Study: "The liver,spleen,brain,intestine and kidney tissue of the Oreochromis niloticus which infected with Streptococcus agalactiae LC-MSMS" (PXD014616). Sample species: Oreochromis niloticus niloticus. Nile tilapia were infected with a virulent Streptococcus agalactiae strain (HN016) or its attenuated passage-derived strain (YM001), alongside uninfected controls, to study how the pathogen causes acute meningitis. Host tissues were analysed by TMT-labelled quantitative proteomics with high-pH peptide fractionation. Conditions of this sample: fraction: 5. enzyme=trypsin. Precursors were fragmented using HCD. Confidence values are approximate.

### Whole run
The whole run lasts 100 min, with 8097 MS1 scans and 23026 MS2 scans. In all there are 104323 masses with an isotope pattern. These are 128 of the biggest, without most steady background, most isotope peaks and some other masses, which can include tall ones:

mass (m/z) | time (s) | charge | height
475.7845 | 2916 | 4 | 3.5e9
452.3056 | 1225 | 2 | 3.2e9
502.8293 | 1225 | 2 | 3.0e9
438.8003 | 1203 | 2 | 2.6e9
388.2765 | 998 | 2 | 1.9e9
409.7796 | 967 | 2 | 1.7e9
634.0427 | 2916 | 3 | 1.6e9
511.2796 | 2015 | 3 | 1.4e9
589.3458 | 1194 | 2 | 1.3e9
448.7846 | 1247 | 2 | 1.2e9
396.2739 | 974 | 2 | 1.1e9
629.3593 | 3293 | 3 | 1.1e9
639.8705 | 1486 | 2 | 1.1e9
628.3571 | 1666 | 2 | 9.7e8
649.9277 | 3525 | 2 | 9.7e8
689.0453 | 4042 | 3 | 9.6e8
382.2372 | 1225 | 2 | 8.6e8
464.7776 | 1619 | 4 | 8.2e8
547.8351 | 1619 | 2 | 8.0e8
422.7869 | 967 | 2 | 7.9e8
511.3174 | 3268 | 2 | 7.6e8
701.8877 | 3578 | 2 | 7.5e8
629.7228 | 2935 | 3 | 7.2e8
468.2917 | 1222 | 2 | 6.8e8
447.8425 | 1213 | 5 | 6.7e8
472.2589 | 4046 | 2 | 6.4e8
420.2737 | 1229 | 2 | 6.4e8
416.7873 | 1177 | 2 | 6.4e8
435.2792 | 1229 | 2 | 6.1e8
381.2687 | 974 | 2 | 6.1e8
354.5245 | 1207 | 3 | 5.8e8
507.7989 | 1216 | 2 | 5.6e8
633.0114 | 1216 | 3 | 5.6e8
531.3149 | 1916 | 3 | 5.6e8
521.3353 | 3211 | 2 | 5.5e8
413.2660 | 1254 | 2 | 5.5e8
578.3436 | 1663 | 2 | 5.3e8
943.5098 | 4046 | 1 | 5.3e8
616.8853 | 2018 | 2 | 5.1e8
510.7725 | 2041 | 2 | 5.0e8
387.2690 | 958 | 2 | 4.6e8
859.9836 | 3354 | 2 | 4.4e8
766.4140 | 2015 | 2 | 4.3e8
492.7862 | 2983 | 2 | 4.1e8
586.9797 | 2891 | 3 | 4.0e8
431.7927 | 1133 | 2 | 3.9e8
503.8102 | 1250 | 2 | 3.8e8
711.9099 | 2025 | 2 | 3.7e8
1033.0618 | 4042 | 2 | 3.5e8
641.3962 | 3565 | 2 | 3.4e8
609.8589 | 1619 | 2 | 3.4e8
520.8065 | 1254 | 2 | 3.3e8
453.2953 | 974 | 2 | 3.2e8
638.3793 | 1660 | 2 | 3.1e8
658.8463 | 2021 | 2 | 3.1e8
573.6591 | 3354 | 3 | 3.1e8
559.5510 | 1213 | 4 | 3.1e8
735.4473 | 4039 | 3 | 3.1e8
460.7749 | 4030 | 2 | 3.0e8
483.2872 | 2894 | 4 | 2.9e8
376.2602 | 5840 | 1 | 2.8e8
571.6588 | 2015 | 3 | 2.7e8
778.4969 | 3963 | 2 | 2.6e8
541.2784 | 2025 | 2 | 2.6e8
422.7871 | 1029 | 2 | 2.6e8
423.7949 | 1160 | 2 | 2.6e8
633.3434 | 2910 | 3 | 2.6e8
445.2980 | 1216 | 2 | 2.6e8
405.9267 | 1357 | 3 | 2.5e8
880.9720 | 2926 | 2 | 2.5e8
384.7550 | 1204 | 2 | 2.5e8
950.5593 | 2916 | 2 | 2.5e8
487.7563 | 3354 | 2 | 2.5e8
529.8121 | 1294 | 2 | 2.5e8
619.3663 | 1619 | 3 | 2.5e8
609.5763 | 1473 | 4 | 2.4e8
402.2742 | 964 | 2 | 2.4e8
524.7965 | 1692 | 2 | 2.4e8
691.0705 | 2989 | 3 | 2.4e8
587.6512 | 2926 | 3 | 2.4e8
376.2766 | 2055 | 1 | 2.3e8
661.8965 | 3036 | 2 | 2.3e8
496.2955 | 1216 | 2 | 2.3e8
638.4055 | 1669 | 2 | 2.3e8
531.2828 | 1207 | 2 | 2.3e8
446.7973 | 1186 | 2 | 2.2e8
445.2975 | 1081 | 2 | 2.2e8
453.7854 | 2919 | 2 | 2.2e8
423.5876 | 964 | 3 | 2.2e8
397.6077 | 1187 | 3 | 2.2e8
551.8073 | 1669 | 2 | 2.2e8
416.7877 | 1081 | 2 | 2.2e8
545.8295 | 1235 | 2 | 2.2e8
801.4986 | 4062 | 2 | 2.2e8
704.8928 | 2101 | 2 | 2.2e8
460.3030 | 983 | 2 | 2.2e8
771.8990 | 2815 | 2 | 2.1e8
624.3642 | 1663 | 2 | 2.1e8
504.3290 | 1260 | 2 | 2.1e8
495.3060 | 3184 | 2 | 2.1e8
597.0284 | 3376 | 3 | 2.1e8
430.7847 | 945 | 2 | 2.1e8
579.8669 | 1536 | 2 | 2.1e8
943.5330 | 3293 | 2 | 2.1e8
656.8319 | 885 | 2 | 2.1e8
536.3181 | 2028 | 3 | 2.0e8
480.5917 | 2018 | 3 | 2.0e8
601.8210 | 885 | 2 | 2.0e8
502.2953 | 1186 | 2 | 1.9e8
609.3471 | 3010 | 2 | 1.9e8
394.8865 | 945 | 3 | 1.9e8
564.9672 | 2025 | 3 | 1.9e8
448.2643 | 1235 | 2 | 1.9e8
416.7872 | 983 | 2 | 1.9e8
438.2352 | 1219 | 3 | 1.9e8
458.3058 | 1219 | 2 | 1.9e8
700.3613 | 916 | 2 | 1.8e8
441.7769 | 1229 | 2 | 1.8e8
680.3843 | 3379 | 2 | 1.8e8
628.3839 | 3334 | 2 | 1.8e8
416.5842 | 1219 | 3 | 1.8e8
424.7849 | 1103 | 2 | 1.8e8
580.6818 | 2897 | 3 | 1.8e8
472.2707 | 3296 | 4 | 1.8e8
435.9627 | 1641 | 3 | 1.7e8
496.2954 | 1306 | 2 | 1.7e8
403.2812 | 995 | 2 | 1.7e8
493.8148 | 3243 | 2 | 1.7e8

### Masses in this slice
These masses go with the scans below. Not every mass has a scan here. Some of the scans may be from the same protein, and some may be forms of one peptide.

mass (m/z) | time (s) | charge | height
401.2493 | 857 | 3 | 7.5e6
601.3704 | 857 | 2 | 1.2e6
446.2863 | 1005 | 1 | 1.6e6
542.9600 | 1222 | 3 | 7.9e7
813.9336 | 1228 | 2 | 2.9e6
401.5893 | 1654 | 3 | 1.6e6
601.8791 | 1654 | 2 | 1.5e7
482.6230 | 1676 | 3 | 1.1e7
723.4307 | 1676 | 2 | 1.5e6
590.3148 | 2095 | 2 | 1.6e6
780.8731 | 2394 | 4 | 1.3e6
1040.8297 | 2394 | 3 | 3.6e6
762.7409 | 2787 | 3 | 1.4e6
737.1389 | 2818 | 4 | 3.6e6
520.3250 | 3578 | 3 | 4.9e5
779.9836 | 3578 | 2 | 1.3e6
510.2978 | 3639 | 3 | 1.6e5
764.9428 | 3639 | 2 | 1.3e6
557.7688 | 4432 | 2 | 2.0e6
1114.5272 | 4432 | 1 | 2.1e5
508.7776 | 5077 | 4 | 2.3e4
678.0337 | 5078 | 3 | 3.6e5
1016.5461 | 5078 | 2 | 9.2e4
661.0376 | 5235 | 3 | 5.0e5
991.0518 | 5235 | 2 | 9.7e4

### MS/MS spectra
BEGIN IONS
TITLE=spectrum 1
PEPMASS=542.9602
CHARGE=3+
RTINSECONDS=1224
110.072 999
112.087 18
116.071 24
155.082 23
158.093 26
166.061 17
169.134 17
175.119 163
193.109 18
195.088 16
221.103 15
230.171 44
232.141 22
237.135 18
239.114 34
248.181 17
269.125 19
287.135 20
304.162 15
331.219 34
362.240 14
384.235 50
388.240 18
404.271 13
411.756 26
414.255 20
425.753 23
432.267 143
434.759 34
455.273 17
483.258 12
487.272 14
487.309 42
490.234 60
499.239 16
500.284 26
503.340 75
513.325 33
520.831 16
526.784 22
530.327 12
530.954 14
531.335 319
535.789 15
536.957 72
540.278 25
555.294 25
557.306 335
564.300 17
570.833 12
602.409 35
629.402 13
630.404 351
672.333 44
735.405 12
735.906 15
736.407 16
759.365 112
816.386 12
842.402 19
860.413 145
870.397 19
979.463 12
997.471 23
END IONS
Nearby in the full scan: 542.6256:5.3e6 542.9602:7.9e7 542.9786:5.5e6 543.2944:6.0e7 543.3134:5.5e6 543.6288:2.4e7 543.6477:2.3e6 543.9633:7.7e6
Top candidate: [TMT6plex]-TTVVHTSDGPVER
Reliability: 0.99
Protein: Fibrinogen alpha/beta/gamma chain coiled coil domain-containing protein (I3K9D2)
Identified fragments:
ion	m/z
imm(H)	110.072
b4	630.404
y5	557.306
b3	531.335
y1	175.119
y8	860.413
b2	432.267
y7	759.365
a3	503.340
prec-18^3	536.957
y9-18^2	490.234
b5^2	384.235
whole tag	230.171
y6	672.333
a4	602.409
HT internal	239.114
b6^2	434.759
b1	331.219
b3-18	513.325
y4	500.284
y1-17	158.093
y5-17	540.278
b9-18^2	555.294
y9	997.471
GP internal	155.082
b6-18^2	425.753
b8-18^2	526.784
b2-18	414.255
y2-17	287.135
y8-18	842.402
imm(R-17)	112.087
VH internal	237.135
b9^2	564.300
y9^2	499.239
HT-18 internal	221.103
b8^2	535.789
y2	304.162
a2	404.271
y9-18	979.463
y4-17	483.258

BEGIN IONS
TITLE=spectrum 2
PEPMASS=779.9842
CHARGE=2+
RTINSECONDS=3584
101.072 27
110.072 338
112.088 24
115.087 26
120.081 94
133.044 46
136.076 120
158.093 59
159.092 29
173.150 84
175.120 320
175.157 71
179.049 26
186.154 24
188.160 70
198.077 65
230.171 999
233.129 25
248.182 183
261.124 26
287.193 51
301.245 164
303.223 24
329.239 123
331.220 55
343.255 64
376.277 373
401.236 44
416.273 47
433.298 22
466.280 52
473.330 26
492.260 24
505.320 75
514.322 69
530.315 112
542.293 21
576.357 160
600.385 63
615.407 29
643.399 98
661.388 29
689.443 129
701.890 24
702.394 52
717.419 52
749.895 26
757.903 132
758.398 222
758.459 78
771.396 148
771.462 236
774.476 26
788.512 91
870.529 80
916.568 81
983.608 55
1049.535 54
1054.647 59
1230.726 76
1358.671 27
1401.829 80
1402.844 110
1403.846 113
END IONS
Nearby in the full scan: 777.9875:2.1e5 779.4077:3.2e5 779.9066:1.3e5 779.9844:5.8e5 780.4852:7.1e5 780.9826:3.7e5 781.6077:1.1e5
Top candidate: [TMT6plex]-VSNLQVLAEK[TMT6plex]
Reliability: 0.99
Protein: Spindlin-Z (LOC100696581, I3JVB8)
Identified fragments:
ion	m/z
whole tag	230.171
y1	376.277
b5	771.462
a1	301.245
y3	576.357
y4	689.443
b1	329.239
b3	530.315
b4	643.399
y5	788.512
y6	916.568
b6	870.529
y9	1230.726
y2	505.320
b8	1054.647
b7	983.608
b2	416.273
a4	615.407
imm(Q)	101.072

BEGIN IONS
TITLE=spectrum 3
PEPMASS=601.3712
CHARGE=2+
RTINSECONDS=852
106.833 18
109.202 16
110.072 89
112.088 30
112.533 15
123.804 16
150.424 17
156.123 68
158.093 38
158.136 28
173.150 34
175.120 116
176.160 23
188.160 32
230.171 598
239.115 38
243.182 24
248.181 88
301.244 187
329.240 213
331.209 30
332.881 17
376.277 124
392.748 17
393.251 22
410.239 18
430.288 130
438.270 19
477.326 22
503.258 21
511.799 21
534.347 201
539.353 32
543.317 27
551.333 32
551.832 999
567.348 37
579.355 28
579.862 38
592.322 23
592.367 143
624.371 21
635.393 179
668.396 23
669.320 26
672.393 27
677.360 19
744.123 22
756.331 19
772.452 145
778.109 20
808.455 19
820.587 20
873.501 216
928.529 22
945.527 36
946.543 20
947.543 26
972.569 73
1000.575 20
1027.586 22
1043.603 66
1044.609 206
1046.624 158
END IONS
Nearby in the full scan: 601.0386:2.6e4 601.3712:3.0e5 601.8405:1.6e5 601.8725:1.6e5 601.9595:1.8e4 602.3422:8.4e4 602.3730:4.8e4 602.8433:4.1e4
Top candidate: [TMT6plex]-VTHTGTK[TMT6plex]
Reliability: 0.99
Protein: Beta-2-microglobulin (LOC100698172, A0A669DSU8)
Identified fragments:
ion	m/z
whole tag	230.171
y6	873.501
b1	329.240
y3	534.347
a1	301.244
y4	635.393
y5	772.452
prec-18^2	592.367
b2	430.288
y1	376.277
imm(H)	110.072
b3	567.348
a3	539.353
b4	668.396
y2	477.326
b6-18	808.455

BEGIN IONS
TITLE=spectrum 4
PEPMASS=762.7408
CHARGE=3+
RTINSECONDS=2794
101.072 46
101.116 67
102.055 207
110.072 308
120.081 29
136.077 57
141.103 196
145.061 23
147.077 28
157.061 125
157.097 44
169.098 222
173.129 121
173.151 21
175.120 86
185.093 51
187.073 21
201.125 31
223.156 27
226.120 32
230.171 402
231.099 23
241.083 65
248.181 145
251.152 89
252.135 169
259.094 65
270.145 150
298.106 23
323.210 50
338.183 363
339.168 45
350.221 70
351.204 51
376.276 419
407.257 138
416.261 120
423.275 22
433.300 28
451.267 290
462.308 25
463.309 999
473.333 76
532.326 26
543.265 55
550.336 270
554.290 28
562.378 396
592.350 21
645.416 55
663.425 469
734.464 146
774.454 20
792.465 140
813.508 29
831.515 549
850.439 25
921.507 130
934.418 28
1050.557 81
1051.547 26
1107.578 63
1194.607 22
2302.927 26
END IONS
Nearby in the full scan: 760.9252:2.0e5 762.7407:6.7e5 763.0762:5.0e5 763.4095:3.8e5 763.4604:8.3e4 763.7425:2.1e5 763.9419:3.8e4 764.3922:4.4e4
Top candidate: TVHLVLEEEGSSSSPATVSK[TMT6plex]
Reliability: 0.99
Protein: Fibrinogen alpha/beta/gamma chain coiled coil domain-containing protein (I3K9D2)
Identified fragments:
ion	m/z
y2	463.309
y6	831.515
b6	663.425
y1	376.276
whole tag	230.171
y3	562.378
b3	338.183
imm(H)	110.072
b4	451.267
b5	550.336
PA internal	169.098
imm(E)	102.055
PA-28 internal	141.103
PAT-18 internal	252.135
PAT internal	270.145
y5	734.464
b7	792.465
y6-18^2	407.257
b8	921.507
a2	173.129
y6^2	416.261
HL internal	251.152
b9	1050.557
VHL internal	350.221
EE internal	259.094
EE-18 internal	241.083
b10	1107.578
b6-18	645.416
SP internal	185.093
b6-18^2	323.210
SP-28 internal	157.097
b2	201.125
y6-18	813.508
b10^2	554.290
y2-18^2	223.156
b5-18	532.326
EE-28 internal	231.099
GS internal	145.061
a4	423.275
b11	1194.607
EG internal	187.073
b7-18	774.454

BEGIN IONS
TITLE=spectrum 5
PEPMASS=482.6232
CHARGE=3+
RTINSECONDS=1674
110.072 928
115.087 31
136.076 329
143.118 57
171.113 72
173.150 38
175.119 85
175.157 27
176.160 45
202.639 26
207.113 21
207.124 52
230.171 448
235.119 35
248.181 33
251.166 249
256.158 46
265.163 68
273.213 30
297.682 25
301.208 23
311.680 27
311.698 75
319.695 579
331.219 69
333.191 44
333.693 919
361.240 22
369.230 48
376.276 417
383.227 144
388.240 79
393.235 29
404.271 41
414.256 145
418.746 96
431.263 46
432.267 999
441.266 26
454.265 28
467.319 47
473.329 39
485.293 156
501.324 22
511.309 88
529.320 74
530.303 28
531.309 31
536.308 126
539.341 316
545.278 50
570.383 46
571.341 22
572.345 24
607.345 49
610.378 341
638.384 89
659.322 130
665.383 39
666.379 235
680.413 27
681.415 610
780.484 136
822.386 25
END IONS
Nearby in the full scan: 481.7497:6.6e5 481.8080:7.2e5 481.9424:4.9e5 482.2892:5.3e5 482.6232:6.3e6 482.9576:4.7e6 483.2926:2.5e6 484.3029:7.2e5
Top candidate: [TMT6plex]-TTPHVAAYK[TMT6plex]
Reliability: 0.99
Protein: Basigin (BSG, A0A669E578)
Identified fragments:
ion	m/z
b2	432.267
imm(H)	110.072
b4^2	333.693
y4	681.415
whole tag	230.171
y1	376.276
y3	610.378
imm(Y)	136.076
y2	539.341
b4	666.379
b2-18	414.256
b5^2	383.227
y5	780.484
b6^2	418.746
a4	638.384
b3-18	511.309
b3	529.320
VA internal	171.113
b1	331.219
VA-28 internal	143.118
PH-28 internal	207.124
a2	404.271
PH internal	235.119
b7^2	454.265
a3	501.324

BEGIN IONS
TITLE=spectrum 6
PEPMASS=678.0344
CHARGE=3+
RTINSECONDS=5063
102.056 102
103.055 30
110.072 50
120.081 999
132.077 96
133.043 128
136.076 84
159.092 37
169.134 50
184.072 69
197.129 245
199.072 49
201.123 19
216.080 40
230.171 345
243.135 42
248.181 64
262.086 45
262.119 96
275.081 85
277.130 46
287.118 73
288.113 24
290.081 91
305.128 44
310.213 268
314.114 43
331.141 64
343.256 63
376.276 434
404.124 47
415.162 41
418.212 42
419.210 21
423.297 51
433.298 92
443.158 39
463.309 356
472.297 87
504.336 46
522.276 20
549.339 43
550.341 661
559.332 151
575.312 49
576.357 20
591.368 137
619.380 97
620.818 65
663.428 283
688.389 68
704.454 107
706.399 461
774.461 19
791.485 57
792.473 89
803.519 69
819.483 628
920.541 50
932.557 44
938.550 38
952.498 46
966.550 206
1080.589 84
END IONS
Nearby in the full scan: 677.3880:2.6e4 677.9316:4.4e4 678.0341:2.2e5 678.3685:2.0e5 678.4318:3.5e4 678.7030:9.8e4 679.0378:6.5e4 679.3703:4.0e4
Top candidate: [TMT6plex]-LESFLFNC[Carbamidomethyl]ELSSK[TMT6plex]
Reliability: 0.99
Protein: Nucleophosmin/nucleoplasmin, 3 (npm3, I3JSV6)
Identified fragments:
ion	m/z
imm(F)	120.081
y3	550.341
b5	819.483
b4	706.399
y1	376.276
y2	463.309
whole tag	230.171
y4	663.428
b6	966.550
b3	559.332
imm(C(cam))	133.043
imm(E)	102.056
FN internal	262.119
C[Carbamidomethyl]E internal	290.081
y5	792.473
b2	472.297
NC[Carbamidomethyl] internal	275.081
b7	1080.589
b4-18	688.389
b1	343.256
a5	791.485
NC[Carbamidomethyl]E internal	404.124
y6	952.498
C[Carbamidomethyl]E-28 internal	262.086
EL internal	243.135
FLFN internal	522.276
LS internal	201.123
y5-18	774.461

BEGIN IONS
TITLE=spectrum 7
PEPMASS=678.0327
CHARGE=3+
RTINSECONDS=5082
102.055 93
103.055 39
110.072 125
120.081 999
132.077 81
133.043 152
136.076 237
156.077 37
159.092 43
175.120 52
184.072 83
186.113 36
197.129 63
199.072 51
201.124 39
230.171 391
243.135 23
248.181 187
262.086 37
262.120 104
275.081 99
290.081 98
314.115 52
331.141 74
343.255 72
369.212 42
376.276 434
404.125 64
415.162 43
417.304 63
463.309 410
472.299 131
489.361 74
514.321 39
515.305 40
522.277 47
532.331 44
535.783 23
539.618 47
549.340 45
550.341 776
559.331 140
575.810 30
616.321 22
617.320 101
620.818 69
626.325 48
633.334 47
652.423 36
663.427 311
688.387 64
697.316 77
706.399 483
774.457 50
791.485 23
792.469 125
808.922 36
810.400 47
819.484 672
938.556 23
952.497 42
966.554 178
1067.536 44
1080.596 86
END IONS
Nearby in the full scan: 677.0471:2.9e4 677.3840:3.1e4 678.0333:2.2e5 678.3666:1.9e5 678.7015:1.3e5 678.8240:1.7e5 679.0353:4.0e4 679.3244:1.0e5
Same precursor as scan 6 and at about the same time. Recurring here: scan 6's b6, b7, y1, y2, y3, y4, y5 and y6.
Top candidate: [TMT6plex]-LESFLFNC[Carbamidomethyl]ELSSK[TMT6plex]
Reliability: 0.99
Protein: Nucleophosmin/nucleoplasmin, 3 (npm3, I3JSV6)
Identified fragments:
ion	m/z
imm(F)	120.081
y3	550.341
b5	819.484
b4	706.399
y1	376.276
y2	463.309
whole tag	230.171
y4	663.427
b6	966.554
imm(C(cam))	133.043
b3	559.331
b2	472.299
y5	792.469
FN internal	262.120
NC[Carbamidomethyl] internal	275.081
C[Carbamidomethyl]E internal	290.081
imm(E)	102.055
b7	1080.596
b1	343.255
b4-18	688.387
NC[Carbamidomethyl]E internal	404.125
y5-18	774.457
y3-18	532.331
y6	952.497
LS internal	201.124
C[Carbamidomethyl]E-28 internal	262.086
a5	791.485
a6	938.556
EL internal	243.135

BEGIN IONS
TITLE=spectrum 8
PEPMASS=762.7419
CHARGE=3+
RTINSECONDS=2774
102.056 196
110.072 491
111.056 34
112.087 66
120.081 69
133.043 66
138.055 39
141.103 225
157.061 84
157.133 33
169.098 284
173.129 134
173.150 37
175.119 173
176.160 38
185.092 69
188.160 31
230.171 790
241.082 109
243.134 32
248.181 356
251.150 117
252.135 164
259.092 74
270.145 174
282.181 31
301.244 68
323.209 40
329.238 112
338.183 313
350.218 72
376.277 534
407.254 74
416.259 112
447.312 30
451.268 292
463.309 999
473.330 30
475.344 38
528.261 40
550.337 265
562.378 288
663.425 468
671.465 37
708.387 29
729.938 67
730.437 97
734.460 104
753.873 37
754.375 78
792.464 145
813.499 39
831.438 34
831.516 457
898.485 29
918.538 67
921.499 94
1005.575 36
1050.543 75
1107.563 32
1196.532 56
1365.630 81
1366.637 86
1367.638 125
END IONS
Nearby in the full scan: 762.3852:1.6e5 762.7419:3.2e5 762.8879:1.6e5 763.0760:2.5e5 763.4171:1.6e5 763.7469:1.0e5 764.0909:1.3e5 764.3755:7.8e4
The same precursor as scan 4 and at about the same time. Recurring here: that scan's b9, b10, y1, y2, y3, y5, y6 and y6^2.
Top candidate: TVHLVLEEEGSSSSPATVSK[TMT6plex]
Reliability: 0.99
Protein: Fibrinogen alpha/beta/gamma chain coiled coil domain-containing protein (I3K9D2)
Identified fragments:
ion	m/z
y2	463.309
whole tag	230.171
y1	376.277
imm(H)	110.072
b6	663.425
y6	831.516
b3	338.183
b4	451.268
y3	562.378
PA internal	169.098
b5	550.337
PA-28 internal	141.103
imm(E)	102.056
PAT internal	270.145
PAT-18 internal	252.135
b7	792.464
a2	173.129
HL internal	251.150
y6^2	416.259
EE-18 internal	241.082
y5	734.460
b8	921.499
b9	1050.543
EE internal	259.092
y6-18^2	407.254
VHL internal	350.218
SP internal	185.092
y7	918.538
b6-18^2	323.209
y6-18	813.499
y8	1005.575
b10	1107.563
LE internal	243.134

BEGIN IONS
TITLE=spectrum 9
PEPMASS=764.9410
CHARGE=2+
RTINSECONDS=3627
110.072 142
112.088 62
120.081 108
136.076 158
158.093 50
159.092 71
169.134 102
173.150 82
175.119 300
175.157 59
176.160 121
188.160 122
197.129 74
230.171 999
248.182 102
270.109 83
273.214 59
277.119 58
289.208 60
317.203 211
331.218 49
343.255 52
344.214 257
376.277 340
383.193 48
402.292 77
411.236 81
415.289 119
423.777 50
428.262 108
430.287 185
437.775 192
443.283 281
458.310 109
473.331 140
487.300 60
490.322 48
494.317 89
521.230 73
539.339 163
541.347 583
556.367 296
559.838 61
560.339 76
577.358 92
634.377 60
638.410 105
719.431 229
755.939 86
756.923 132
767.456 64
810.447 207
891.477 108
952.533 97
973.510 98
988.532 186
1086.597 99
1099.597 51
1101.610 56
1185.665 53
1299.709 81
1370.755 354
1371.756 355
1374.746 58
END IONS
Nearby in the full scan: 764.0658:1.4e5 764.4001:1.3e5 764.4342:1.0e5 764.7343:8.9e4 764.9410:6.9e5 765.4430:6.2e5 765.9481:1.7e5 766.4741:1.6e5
Top candidate: [TMT6plex]-NVLYPGDLPVGR
Reliability: 0.99
Protein: Periostin (POSTN, A0A669B6P3)
Identified fragments:
ion	m/z
whole tag	230.171
y5	541.347
y1	175.119
b3	556.367
b2	443.283
b1	344.214
b4	719.431
y8	810.447
b7	988.532
b3-17	539.339
imm(Y)	136.076
a2	415.289
y4	428.262
y10	1086.597
y9	973.510
prec-18^2	755.939
PGD internal	270.109
y4-17	411.236
imm(R-17)	112.088
b8	1101.610
y11	1185.665
y1-17	158.093
PGDL internal	383.193

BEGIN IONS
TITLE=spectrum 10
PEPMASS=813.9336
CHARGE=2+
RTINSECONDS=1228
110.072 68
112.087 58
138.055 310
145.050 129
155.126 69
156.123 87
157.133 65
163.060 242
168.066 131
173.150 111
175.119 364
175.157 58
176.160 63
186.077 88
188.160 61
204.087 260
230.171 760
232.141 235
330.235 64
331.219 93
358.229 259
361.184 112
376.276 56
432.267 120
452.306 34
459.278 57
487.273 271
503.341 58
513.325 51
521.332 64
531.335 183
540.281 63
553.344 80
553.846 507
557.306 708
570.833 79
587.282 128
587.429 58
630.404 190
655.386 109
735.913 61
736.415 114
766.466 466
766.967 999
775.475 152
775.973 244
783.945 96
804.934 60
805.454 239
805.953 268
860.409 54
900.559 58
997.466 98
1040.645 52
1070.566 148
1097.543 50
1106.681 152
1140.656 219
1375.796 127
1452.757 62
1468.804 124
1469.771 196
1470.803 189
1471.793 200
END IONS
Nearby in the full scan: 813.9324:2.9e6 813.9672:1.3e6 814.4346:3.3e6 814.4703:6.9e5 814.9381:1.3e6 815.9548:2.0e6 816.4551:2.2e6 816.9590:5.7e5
The same neutral mass as scan 1, in a different charge state and at about the same time. Recurring here: scan 1's b1, b2, b3, b4, y1, y5, y8 and y9.
Top candidate: [TMT6plex]-TTVVHTSDGPVER
Reliability: 0.90
Protein: Fibrinogen alpha/beta/gamma chain coiled coil domain-containing protein (I3K9D2)
Identified fragments:
ion	m/z
whole tag	230.171
y5	557.306
y1	175.119
b4	630.404
b3	531.335
b8	1070.566
b2	432.267
y9	997.466
b1	331.219
imm(H)	110.072
y5-17	540.281
b12	1452.757
prec-18^2	804.934
imm(R-17)	112.087
a3	503.341
y8	860.409
b3-18	513.325

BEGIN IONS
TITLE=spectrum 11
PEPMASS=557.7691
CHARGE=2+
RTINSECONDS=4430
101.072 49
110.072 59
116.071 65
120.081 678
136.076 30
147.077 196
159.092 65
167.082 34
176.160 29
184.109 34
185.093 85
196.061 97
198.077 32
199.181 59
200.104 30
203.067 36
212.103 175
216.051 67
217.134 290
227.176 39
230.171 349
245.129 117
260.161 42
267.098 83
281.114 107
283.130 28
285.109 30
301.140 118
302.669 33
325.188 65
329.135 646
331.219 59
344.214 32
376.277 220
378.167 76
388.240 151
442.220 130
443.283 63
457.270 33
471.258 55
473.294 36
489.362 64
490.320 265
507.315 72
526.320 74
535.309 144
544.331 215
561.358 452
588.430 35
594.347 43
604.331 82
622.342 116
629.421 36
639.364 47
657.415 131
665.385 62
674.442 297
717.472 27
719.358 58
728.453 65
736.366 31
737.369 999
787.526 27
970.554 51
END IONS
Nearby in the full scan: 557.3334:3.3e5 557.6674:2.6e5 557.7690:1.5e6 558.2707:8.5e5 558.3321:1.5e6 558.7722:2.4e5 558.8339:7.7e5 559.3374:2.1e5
Top candidate: [TMT6plex]-TGFSDPFD
Reliability: 0.99
Protein: Fibrinogen alpha/beta/gamma chain coiled coil domain-containing protein (I3K9D2)
Identified fragments:
ion	m/z
b5	737.369
imm(F)	120.081
whole tag	230.171
b2	388.240
b3	535.309
b4	622.342
y2	281.114
b4-18	604.331
y3	378.167
a3	507.315
b1	331.219
b5-18	719.358
a4	594.347

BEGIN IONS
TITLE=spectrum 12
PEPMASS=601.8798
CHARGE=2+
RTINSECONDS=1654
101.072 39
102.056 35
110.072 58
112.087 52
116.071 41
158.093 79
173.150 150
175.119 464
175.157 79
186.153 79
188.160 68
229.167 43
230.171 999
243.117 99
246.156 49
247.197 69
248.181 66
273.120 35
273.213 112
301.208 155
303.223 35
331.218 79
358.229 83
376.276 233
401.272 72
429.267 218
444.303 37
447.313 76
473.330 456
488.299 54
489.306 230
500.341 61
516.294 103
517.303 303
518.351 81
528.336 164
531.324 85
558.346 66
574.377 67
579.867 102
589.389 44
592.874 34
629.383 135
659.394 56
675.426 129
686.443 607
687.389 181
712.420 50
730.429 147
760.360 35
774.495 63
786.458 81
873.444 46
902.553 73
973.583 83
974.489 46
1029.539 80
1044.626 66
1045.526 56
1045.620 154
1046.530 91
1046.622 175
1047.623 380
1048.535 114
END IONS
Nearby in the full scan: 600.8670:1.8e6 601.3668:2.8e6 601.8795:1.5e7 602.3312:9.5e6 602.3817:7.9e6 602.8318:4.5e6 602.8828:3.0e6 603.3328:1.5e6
Top candidate: [TMT6plex]-AGAVTTPK[TMT6plex]
Reliability: 0.99
Protein: Uncharacterized protein (nolc1, A0A669DGZ5)
Identified fragments:
ion	m/z
whole tag	230.171
y2	473.330
y1	376.276
b3	429.267
b4	528.336
b1	301.208
b6	730.429
b5	629.383
y4	675.426
a1	273.213
b2	358.229
y7	902.553
a3	401.272
y3	574.377
y5	774.495
a4	500.341
b6-18	712.420
prec-18^2	592.874
Further peaks fit a co-eluting peptide: [TMT6plex]-TLNEVQDR [z=2] - y1 175.119, b2 444.303, b3 558.346, b4 687.389, y6 760.360, b5 786.458, y7 873.444, b7 1029.539

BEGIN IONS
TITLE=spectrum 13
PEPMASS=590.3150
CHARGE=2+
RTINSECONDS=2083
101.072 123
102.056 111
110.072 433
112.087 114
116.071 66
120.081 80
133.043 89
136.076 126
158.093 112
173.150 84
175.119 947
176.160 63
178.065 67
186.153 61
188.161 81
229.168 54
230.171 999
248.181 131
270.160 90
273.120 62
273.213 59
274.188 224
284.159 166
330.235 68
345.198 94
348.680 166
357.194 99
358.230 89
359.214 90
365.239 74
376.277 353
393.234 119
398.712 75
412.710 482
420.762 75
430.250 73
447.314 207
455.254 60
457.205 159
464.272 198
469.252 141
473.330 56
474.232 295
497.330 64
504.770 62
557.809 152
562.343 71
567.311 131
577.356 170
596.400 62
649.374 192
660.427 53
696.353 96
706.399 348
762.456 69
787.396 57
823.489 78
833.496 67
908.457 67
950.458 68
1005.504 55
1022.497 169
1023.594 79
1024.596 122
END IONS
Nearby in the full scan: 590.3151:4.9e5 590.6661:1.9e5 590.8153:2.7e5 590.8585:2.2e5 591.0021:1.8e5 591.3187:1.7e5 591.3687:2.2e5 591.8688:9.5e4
Top candidate: [TMT6plex]-YALEPSDR
Reliability: 0.95
Protein: Valine--tRNA ligase (VARS1, I3K5N1)
Identified fragments:
ion	m/z
whole tag	230.171
y1	175.119
b4	706.399
y4	474.232
b2	464.272
b3	577.356
y4-17	457.205
imm(Y)	136.076
b1	393.234
imm(R-17)	112.087
y1-17	158.093
imm(E)	102.056
a1	365.239
y2-17	273.120
y7	787.396
b7	1005.504
Further peaks fit a co-eluting peptide: [TMT6plex]-EAHEQLAISDAK[TMT6plex] [z=3] - y1 376.277, b2 430.250, y2 447.314, y3 562.343, b3 567.311, y4 649.374, b4 696.353, y5 762.456, y6 833.496

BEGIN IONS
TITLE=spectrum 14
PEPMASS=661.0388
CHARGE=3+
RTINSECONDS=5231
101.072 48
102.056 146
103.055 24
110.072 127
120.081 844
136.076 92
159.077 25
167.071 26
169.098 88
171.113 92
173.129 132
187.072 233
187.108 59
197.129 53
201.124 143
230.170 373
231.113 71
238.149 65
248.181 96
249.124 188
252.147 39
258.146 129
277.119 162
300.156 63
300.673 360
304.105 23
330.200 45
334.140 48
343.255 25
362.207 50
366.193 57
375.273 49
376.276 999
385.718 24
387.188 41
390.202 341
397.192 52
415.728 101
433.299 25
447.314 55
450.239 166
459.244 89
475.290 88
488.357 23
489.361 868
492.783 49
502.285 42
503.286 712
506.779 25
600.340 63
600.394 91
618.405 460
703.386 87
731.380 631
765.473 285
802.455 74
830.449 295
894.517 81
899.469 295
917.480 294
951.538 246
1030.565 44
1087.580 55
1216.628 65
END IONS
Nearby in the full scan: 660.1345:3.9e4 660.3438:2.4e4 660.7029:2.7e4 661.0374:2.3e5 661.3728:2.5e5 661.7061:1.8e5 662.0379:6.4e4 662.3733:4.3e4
Top candidate: [TMT6plex]-C[Carbamidomethyl]LPMVSLGEFELK[TMT6plex]
Reliability: 0.99
Protein: Nucleophosmin/nucleoplasmin, 3 (npm3, I3JSV6)
Identified fragments:
ion	m/z
y1	376.276
y2	489.361
imm(F)	120.081
b2	503.286
b4	731.380
y3	618.405
whole tag	230.170
b1	390.202
b6-18	899.469
b5	830.449
b6	917.480
y4	765.473
y6	951.538
GE internal	187.072
EF-28 internal	249.124
EF internal	277.119
imm(E)	102.056
SL internal	201.124
SL-28 internal	173.129
SLG internal	258.146
LG internal	171.113
y3-18	600.394
a2	475.290
VS-18 internal	169.098
a4	703.386
y5	894.517
a5	802.455
b9	1216.628
b3	600.340
LGE internal	300.156
VS internal	187.108
b8	1087.580
a1	362.207
GEF internal	334.140
b7	1030.565
SLGE internal	387.188
GE-28 internal	159.077

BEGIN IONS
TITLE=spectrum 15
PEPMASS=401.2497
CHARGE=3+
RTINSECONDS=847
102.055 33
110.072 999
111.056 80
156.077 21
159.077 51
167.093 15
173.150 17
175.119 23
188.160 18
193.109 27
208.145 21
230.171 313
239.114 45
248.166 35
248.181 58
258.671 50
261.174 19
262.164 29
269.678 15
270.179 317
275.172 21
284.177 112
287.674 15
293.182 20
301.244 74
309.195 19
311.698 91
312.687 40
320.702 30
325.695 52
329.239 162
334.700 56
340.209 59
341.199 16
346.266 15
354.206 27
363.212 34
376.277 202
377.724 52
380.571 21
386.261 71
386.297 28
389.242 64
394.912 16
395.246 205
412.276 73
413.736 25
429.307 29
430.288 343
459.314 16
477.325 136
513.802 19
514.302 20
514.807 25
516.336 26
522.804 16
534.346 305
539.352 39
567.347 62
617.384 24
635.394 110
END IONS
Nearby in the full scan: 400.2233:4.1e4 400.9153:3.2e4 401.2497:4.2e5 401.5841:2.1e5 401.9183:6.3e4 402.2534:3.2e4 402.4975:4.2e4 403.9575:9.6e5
Same neutral mass as scan 3, in a different charge state and at about the same time. Shared peaks include scan 3's b1, b2, b3, y1, y2, y3 and y4.
Top candidate: [TMT6plex]-VTHTGTK[TMT6plex]
Reliability: 0.99
Protein: Beta-2-microglobulin (LOC100698172, A0A669DSU8)
Identified fragments:
ion	m/z
imm(H)	110.072
b2	430.288
whole tag	230.171
y3	534.346
prec-18^3	395.246
y1	376.277
b1	329.239
y2	477.325
b3^2	284.177
y4	635.394
a1	301.244
b2-18	412.276
b3	567.347
b4^2	334.700
y5-18^2	377.724
b4-18^2	325.695
TG internal	159.077
y3-18^2	258.671
TH internal	239.114
a3	539.352
b5^2	363.212
b5-18^2	354.206
y3-18	516.336
b6^2	413.736
y4-18	617.384
b3-18^2	275.172
y4-18^2	309.195
y2-18	459.314

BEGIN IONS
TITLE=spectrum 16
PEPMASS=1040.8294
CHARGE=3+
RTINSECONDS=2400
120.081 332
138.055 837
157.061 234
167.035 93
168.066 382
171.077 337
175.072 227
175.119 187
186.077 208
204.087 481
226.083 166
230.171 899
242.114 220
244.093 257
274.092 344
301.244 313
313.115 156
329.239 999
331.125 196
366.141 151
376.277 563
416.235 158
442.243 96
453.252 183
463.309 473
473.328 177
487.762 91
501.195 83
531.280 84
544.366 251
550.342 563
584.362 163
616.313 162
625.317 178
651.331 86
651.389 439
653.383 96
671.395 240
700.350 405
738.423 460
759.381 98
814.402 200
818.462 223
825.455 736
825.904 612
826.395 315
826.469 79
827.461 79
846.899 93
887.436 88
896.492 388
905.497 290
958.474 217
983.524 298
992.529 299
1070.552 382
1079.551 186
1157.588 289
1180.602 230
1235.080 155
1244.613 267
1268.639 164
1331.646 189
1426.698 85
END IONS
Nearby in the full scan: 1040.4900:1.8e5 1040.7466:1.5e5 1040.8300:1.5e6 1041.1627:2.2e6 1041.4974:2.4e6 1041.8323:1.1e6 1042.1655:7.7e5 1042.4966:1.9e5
Top candidate: [TMT6plex]-VPGTSFSSSTSSSSSSSSSSSSASSTSSK[TMT6plex]
Reliability: 0.99
Protein: Fibrinogen alpha/beta/gamma chain coiled coil domain-containing protein (I3K9D2)
Identified fragments:
ion	m/z
b1	329.239
whole tag	230.171
y6	825.455
y1	376.277
y3	550.342
y2	463.309
y5	738.423
y4	651.389
y7	896.492
y9	1070.552
imm(F)	120.081
a1	301.244
b8	992.529
y8	983.524
b7	905.497
y10	1157.588
y11	1244.613
b5	671.395
SS-18 internal	157.061
b10	1180.602
SS internal	175.072
b6	818.462
y12	1331.646
b9	1079.551
b4	584.362
b5-18	653.383

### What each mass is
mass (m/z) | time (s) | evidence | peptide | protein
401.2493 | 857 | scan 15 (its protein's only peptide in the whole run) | [TMT6plex]-VTHTGTK[TMT6plex] | Beta-2-microglobulin (A0A669DSU8) (rests on one peptide)
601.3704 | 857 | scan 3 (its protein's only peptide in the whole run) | [TMT6plex]-VTHTGTK[TMT6plex] | Beta-2-microglobulin (A0A669DSU8) (rests on one peptide)
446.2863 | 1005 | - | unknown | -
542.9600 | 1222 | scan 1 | [TMT6plex]-TTVVHTSDGPVER | Fibrinogen alpha/beta/gamma chain coiled coil domain-containing protein (I3K9D2)
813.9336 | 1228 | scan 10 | [TMT6plex]-TTVVHTSDGPVER | Fibrinogen alpha/beta/gamma chain coiled coil domain-containing protein (I3K9D2)
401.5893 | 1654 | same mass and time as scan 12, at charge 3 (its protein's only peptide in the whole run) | [TMT6plex]-AGAVTTPK[TMT6plex] | nolc1 (rests on one peptide)
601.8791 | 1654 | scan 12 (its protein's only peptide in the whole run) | [TMT6plex]-AGAVTTPK[TMT6plex] | nolc1 (rests on one peptide)
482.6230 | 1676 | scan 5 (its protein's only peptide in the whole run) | [TMT6plex]-TTPHVAAYK[TMT6plex] | BSG (rests on one peptide)
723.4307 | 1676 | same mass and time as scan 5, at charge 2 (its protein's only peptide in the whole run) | [TMT6plex]-TTPHVAAYK[TMT6plex] | BSG (rests on one peptide)
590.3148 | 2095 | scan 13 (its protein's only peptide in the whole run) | [TMT6plex]-YALEPSDR | VARS1 (rests on one peptide)
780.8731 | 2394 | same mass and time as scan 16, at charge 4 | [TMT6plex]-VPGTSFSSSTSSSSSSSSSSSSASSTSSK[TMT6plex] | Fibrinogen alpha/beta/gamma chain coiled coil domain-containing protein (I3K9D2)
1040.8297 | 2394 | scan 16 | [TMT6plex]-VPGTSFSSSTSSSSSSSSSSSSASSTSSK[TMT6plex] | Fibrinogen alpha/beta/gamma chain coiled coil domain-containing protein (I3K9D2)
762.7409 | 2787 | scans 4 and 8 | TVHLVLEEEGSSSSPATVSK[TMT6plex] | Fibrinogen alpha/beta/gamma chain coiled coil domain-containing protein (I3K9D2)
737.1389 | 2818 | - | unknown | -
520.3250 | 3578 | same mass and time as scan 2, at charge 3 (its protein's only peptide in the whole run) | [TMT6plex]-VSNLQVLAEK[TMT6plex] | Spindlin-Z (I3JVB8) (rests on one peptide)
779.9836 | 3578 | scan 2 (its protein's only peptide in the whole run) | [TMT6plex]-VSNLQVLAEK[TMT6plex] | Spindlin-Z (I3JVB8) (rests on one peptide)
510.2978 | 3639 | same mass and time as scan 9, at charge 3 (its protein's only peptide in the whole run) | [TMT6plex]-NVLYPGDLPVGR | POSTN (rests on one peptide)
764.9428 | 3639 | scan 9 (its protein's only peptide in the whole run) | [TMT6plex]-NVLYPGDLPVGR | POSTN (rests on one peptide)
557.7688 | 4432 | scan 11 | [TMT6plex]-TGFSDPFD | Fibrinogen alpha/beta/gamma chain coiled coil domain-containing protein (I3K9D2)
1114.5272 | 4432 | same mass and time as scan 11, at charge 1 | [TMT6plex]-TGFSDPFD | Fibrinogen alpha/beta/gamma chain coiled coil domain-containing protein (I3K9D2)
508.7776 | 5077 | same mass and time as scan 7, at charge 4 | [TMT6plex]-LESFLFNC[Carbamidomethyl]ELSSK[TMT6plex] | npm3
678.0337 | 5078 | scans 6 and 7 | [TMT6plex]-LESFLFNC[Carbamidomethyl]ELSSK[TMT6plex] | npm3
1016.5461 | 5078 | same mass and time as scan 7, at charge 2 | [TMT6plex]-LESFLFNC[Carbamidomethyl]ELSSK[TMT6plex] | npm3
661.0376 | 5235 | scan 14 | [TMT6plex]-C[Carbamidomethyl]LPMVSLGEFELK[TMT6plex] | npm3
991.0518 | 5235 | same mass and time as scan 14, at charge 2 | [TMT6plex]-C[Carbamidomethyl]LPMVSLGEFELK[TMT6plex] | npm3

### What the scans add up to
- Scans 1, 4, 8, 10, 11 and 16: 4 peptides of Fibrinogen alpha/beta/gamma chain coiled coil domain-containing protein (I3K9D2). These scans cover residues 251-299, 343-355 and 414-421 of its 730 residues.
- Scans 6, 7 and 14: 2 peptides of Nucleophosmin/nucleoplasmin, 3 (npm3, I3JSV6). These scans cover residues 19-31 and 92-104 of its 251 residues.